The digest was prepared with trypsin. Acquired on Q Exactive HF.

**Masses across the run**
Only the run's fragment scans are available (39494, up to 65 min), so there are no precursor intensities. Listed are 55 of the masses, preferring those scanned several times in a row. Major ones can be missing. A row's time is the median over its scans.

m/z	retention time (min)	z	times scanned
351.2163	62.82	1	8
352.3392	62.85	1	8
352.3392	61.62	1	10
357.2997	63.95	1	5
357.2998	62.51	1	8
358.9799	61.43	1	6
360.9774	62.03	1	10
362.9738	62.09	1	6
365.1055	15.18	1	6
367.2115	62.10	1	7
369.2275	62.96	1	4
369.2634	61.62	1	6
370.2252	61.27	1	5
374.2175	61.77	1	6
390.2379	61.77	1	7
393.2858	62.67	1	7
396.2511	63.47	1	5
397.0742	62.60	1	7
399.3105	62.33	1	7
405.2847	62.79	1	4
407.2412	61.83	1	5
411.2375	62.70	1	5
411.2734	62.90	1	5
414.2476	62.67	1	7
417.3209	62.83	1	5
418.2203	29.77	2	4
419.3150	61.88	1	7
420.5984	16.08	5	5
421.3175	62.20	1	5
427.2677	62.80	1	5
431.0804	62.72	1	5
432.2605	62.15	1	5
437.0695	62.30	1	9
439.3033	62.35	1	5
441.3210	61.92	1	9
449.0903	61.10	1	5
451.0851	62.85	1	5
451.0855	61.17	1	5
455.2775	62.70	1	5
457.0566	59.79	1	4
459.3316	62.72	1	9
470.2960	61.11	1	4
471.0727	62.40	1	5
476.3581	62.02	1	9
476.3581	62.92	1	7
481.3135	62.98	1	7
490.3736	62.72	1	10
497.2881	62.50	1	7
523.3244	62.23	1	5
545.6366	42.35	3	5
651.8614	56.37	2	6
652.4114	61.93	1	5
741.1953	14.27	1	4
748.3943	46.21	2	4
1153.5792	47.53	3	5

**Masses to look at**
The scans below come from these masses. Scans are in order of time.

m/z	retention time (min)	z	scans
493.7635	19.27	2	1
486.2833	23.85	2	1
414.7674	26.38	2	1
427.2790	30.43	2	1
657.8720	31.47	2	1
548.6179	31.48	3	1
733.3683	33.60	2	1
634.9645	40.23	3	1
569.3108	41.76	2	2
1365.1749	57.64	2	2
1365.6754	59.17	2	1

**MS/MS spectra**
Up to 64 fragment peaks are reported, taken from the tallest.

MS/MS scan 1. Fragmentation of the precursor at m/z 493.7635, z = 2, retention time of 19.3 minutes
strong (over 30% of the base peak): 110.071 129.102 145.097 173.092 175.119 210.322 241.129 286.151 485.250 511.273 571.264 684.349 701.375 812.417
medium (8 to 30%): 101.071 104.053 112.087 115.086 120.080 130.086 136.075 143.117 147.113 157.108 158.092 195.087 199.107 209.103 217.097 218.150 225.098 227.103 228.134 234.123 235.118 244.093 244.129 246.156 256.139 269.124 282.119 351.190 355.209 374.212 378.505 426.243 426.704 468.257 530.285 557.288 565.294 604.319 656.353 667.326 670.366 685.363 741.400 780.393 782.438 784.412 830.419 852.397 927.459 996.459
Sequence: REPGMLQR
Conf.: secure, 99%
Assigned peaks:
* 101.07 = Q immonium
* 104.05 = M immonium
* 112.09 = R-NH3 immonium
* 157.11 = y1-H2O
* 158.09 = y1-NH3
* 175.12 = y1
* 269.12 = b2-NH3
* 286.15 = b2
* 351.19 = y6^2
* 355.21 = a3
* 485.25 = precursor-NH3^2
* 571.26 = b5
* 604.32 = y5
* 656.35 = a6
* 667.33 = b6-NH3
* 684.35 = b6
* 701.38 = y6
* 784.41 = a7
* 812.42 = b7
* 830.42 = y7
Further peaks fit a co-eluting peptide: TAAAIMAHAK, charge 2, m/z 492.77; its peaks: y1 147.11, b2 173.09, y2 218.15, b3 244.13, y4 426.24, y5 557.29, y6 670.37

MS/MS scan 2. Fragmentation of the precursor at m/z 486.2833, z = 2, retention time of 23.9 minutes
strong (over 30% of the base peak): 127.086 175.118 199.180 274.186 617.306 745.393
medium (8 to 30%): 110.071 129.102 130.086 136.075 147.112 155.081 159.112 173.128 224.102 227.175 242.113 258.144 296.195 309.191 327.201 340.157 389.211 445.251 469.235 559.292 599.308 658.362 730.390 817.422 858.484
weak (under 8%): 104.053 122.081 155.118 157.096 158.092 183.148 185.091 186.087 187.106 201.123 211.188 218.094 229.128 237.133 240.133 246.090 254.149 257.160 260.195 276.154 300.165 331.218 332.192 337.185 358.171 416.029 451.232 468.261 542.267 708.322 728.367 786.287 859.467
Sequence: IISVNGAAAR
Conf.: secure, 99%
Assigned peaks:
* 158.09 = y1-NH3
* 175.12 = y1
* 199.18 = a2
* 227.18 = b2
* 229.13 = y2-NH3
* 296.20 = b3-H2O
* 300.17 = y3-NH3
* 358.17 = int(SVNG)
* 445.25 = y5
* 542.27 = y6-NH3
* 559.29 = y6
* 658.36 = y7
* 728.37 = y8-NH3
* 745.39 = y8
* 858.48 = y9
Further peaks fit a co-eluting peptide: GPSIMPGGQK, charge 2, m/z 486.25; its peaks: y1 147.11, b2 155.08, b3 242.11, y3 332.19, y4 389.21, y6 617.31, y7 730.39, y8 817.42

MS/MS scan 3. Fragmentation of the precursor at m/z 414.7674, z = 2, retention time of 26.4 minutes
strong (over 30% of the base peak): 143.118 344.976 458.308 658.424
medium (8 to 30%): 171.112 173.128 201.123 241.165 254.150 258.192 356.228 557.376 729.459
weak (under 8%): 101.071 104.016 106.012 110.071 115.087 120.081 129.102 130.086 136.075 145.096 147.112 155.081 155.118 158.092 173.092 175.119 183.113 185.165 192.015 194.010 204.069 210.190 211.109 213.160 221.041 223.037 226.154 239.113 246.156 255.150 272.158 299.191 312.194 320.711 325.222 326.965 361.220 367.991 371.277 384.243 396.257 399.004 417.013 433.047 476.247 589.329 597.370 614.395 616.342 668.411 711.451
Sequence: VATVVALR
Conf.: probable, 85%
Assigned peaks:
* 143.12 = a2
* 145.10 = int(AT-CO)
* 155.08 = int(AT-H2O)
* 158.09 = y1-NH3
* 171.11 = b2
* 173.09 = int(AT)
* 173.13 = int(TV-CO)
* 175.12 = y1
* 183.11 = int(TV-H2O)
* 201.12 = int(TV)
* 254.15 = b3-H2O
* 272.16 = b3
* 320.71 = y6-H2O^2
* 356.23 = y7-H2O^2
* 458.31 = y4
* 557.38 = y5
* 658.42 = y6
* 711.45 = y7-H2O
* 729.46 = y7

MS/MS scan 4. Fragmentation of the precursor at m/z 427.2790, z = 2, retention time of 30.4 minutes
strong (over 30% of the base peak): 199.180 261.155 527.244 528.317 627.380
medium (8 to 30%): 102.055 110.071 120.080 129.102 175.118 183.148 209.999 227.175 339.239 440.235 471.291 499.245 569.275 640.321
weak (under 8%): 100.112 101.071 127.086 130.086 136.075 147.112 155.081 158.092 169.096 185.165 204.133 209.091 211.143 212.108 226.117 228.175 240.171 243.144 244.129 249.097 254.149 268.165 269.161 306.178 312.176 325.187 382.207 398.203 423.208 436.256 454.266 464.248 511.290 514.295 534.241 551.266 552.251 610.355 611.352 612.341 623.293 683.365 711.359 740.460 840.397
Sequence: LIVGPINK
Conf.: secure, 99%
Assigned peaks:
* 127.09 = int(GP-CO)
* 129.10 = y1-H2O
* 130.09 = y1-NH3
* 147.11 = y1
* 155.08 = int(GP)
* 183.15 = int(PI-CO)
* 199.18 = a2
* 211.14 = int(PI)
* 227.18 = b2
* 243.14 = y2-H2O
* 244.13 = y2-NH3
* 254.15 = int(VGP)
* 261.16 = y2
* 268.17 = int(GPI)
* 325.19 = int(PIN)
* 382.21 = int(GPIN)
* 454.27 = y4-NH3
* 471.29 = y4
* 511.29 = y5-NH3
* 528.32 = y5
* 610.36 = y6-NH3
* 627.38 = y6
* 740.46 = y7

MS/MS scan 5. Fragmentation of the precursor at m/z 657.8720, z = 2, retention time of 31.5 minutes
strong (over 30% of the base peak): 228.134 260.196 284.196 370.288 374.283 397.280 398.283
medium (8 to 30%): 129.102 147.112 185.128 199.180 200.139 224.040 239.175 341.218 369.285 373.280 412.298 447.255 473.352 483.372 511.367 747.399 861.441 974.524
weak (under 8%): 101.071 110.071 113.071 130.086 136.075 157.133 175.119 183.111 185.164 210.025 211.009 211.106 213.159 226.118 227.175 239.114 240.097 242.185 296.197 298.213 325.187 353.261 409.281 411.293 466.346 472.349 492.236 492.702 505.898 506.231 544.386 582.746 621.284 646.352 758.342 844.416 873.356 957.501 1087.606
Sequence: INIINTAQGSGVK
Conf.: secure, 99%
Assigned peaks:
* 101.07 = Q immonium
* 129.10 = y1-H2O
* 130.09 = y1-NH3
* 147.11 = y1
* 200.14 = a2
* 211.11 = b2-NH3
* 228.13 = b2
* 341.22 = b3
* 447.26 = y5
* 646.35 = y7
* 747.40 = y8
* 844.42 = y9-NH3
* 861.44 = y9
* 957.50 = y10-NH3
* 974.52 = y10
* 1087.61 = y11

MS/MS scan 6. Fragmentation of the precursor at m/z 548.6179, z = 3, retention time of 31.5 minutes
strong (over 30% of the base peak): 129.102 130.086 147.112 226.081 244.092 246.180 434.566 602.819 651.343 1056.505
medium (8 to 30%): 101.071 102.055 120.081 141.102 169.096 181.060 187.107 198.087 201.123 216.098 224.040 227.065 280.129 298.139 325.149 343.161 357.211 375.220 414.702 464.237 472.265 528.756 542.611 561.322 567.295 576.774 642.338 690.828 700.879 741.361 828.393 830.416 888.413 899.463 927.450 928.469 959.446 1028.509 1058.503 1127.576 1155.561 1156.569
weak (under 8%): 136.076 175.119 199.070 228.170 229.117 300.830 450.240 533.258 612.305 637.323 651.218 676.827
Sequence: QDVPAFRPGDSVEVK
Conf.: secure, 99%
Assigned peaks:
* 101.07 = a1
* 102.06 = E immonium
* 120.08 = F immonium
* 129.10 = y1-H2O
* 130.09 = y1-NH3
* 141.10 = int(PA-CO)
* 147.11 = y1
* 169.10 = int(PA)
* 187.11 = int(SV)
* 201.12 = int(VE-CO)
* 216.10 = a2
* 226.08 = b2-H2O
* 227.07 = b2-NH3
* 228.17 = y2-H2O
* 229.12 = int(VE)
* 244.09 = b2
* 246.18 = y2
* 325.15 = b3-H2O
* 343.16 = b3
* 357.21 = y3-H2O
* 375.22 = y3
* 434.57 = y12^3
* 472.27 = int(PAFR)
* 533.26 = b10-H2O^2
* 542.61 = precursor-H2O^3
* 561.32 = y5
* 567.30 = y10^2
* 576.77 = b11-H2O^2
* 602.82 = y11^2
* 642.34 = y12-H2O^2
* 651.34 = y12^2
* 690.83 = b13-H2O^2
* 700.88 = y13^2
* 830.42 = y8

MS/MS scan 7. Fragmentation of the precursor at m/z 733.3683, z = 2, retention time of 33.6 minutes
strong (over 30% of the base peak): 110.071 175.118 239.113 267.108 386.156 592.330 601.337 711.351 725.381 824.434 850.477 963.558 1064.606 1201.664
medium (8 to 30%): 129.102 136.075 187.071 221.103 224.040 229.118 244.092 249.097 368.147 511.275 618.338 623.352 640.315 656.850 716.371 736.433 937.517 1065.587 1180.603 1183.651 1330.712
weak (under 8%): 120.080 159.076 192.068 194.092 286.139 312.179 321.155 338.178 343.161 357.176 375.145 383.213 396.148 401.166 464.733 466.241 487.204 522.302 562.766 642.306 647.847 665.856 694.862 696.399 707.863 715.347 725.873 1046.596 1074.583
Sequence: GEVDQLIAEQAHR
Conf.: uncertain, 60%
Other possibilities: GEVDQLLAEQAHR [outside chance, 30%]
Mass alone cannot separate the I and L versions.
Assigned peaks (top candidate):
* 110.07 = H immonium
* 159.08 = a2
* 175.12 = y1
* 187.07 = b2
* 286.14 = b3
* 312.18 = y2
* 343.16 = int(VDQ)
* 357.18 = int(DQL)
* 383.21 = y3
* 401.17 = b4
* 511.28 = y4
* 640.32 = y5
* 642.31 = b6
* 711.35 = y6
* 824.43 = y7
* 937.52 = y8
* 1065.59 = y9
* 1180.60 = y10

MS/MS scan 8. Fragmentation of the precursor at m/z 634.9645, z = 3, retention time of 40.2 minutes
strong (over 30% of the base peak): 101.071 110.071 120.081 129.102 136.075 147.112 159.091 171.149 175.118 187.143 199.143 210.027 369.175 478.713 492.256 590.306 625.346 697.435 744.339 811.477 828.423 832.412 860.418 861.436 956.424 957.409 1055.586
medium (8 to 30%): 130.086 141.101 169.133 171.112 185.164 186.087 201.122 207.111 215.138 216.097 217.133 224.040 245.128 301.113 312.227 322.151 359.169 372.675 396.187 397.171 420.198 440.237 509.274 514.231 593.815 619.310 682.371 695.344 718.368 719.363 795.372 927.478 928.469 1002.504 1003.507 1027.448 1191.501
Sequence: QGDIIWYAPDHDYGPR
Conf.: probable, 90%
Assigned peaks:
* 101.07 = a1
* 110.07 = H immonium
* 136.08 = Y immonium
* 159.09 = W immonium
* 175.12 = y1
* 186.09 = b2
* 301.11 = b3
* 372.68 = y6^2
* 396.19 = b4-H2O
* 397.17 = b4-NH3
* 478.71 = y8^2
* 492.26 = y4
* 509.27 = b5-H2O
* 514.23 = y9^2
* 695.34 = b6-H2O
* 744.34 = y6
* 956.42 = y8
* 1027.45 = y9

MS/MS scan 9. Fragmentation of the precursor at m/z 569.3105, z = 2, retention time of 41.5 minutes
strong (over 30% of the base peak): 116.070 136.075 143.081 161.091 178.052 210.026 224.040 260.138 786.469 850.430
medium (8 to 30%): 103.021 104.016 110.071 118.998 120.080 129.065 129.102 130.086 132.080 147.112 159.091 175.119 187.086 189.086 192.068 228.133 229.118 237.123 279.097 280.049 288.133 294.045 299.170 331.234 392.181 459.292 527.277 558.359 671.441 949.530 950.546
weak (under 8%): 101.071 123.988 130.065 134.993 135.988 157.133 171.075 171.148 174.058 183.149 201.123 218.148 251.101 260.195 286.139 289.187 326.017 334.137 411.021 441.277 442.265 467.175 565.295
Sequence: STYDIVQALK
Conf.: secure, 99%
Assigned peaks:
* 101.07 = Q immonium
* 129.10 = y1-H2O
* 130.09 = y1-NH3
* 136.08 = Y immonium
* 147.11 = y1
* 161.09 = a2
* 171.08 = b2-H2O
* 189.09 = b2
* 260.20 = y2
* 299.17 = int(VQA)
* 331.23 = y3
* 334.14 = b3-H2O
* 392.18 = int(YDI)
* 441.28 = y4-H2O
* 442.27 = y4-NH3
* 459.29 = y4
* 467.18 = b4
* 558.36 = y5
* 671.44 = y6
* 786.47 = y7
* 949.53 = y8

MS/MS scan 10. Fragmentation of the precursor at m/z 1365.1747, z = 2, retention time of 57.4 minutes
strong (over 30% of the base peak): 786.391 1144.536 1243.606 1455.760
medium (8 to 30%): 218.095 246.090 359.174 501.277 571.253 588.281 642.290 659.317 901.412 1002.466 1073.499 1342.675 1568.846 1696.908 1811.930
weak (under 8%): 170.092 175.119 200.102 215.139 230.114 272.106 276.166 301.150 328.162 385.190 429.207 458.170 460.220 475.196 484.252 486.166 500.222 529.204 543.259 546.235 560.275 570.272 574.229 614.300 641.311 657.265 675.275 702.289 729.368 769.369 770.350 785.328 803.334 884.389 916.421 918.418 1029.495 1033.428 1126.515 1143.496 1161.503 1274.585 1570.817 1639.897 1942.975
Sequence: NMITGAAQMDGAILVVAATDGPMPQTR
Conf.: secure, 99%
Assigned peaks:
* 175.12 = y1
* 200.10 = int(AQ)
* 215.14 = int(IT)
* 218.10 = a2
* 230.11 = int(QT)
* 246.09 = b2
* 276.17 = y2
* 301.15 = int(TGAA)
* 328.16 = int(GAAQ)
* 359.17 = b3
* 460.22 = b4
* 484.25 = y4-NH3
* 500.22 = b5-NH3
* 501.28 = y4
* 570.27 = b6-H2O
* 571.25 = b6-NH3
* 588.28 = b6
* 614.30 = y5-H2O
* 641.31 = b7-H2O
* 642.29 = b7-NH3
* 659.32 = b7
* 729.37 = y6
* 769.37 = b8-H2O
* 770.35 = b8-NH3
* 786.39 = y7
* 884.39 = y8-NH3
* 901.41 = y8
* 918.42 = b9
* 1002.47 = y9
* 1073.50 = y10
* 1143.50 = b12-H2O
* 1144.54 = y11
* 1161.50 = b12
* 1243.61 = y12
* 1274.59 = b13
* 1342.68 = y13
* 1455.76 = y14
* 1568.85 = y15
* 1696.91 = y17
* 1811.93 = y18
* 1942.98 = y19

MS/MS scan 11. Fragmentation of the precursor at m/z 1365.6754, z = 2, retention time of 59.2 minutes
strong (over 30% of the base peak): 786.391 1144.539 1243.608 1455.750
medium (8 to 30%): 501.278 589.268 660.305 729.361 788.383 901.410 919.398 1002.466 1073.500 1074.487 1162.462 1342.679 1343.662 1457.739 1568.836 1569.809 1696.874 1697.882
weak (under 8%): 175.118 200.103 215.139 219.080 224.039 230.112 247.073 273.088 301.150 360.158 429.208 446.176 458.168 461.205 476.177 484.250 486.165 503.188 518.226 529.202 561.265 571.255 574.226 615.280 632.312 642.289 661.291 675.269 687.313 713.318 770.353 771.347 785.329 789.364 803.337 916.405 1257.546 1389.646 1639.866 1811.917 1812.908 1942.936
Against scan 10, this peptide measures about 1.00 Da heavier. Recurring here: that scan's y11, y12, y13, y14, y15, y17, y18 and y19. Moved by the same mass: scan 10's b6 to 589.27, b7 to 660.31, b9 to 919.40.
Sequence: N[+0.9840]MITGAAQMDGAILVVAATDGPMPQTR
Conf.: probable, 90%
Assigned peaks:
* 175.12 = y1
* 200.10 = int(AQ)
* 215.14 = int(IT)
* 219.08 = a2
* 230.11 = int(QT)
* 247.07 = b2
* 301.15 = int(TGAA)
* 360.16 = b3
* 461.21 = b4
* 484.25 = y4-NH3
* 501.28 = y4
* 518.23 = b5
* 561.27 = a6
* 571.26 = b6-H2O
* 589.27 = b6
* 615.28 = y5-NH3
* 632.31 = y5
* 642.29 = b7-H2O
* 660.31 = b7
* 729.36 = y6
* 770.35 = b8-H2O
* 771.35 = b8-NH3
* 786.39 = y7
* 901.41 = y8
* 919.40 = b9
* 1002.47 = y9
* 1073.50 = y10
* 1144.54 = y11
* 1243.61 = y12
* 1257.55 = b13-H2O
* 1342.68 = y13
* 1455.75 = y14
* 1568.84 = y15
* 1639.87 = y16
* 1696.87 = y17
* 1697.88 = y17 isotope
* 1811.92 = y18
* 1812.91 = b19-NH3
* 1942.94 = y19

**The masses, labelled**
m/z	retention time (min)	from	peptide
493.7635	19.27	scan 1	REPGMLQR
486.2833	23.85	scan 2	IISVNGAAAR
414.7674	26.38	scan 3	VATVVALR
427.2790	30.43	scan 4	LIVGPINK
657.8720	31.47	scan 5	INIINTAQGSGVK
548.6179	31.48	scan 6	QDVPAFRPGDSVEVK
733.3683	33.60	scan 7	GEVDQLIAEQAHR (I or L uncertain)
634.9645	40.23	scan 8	QGDIIWYAPDHDYGPR
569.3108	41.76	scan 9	STYDIVQALK
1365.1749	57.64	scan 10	NMITGAAQMDGAILVVAATDGPMPQTR
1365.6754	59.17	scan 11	N[+0.9840]MITGAAQMDGAILVVAATDGPMPQTR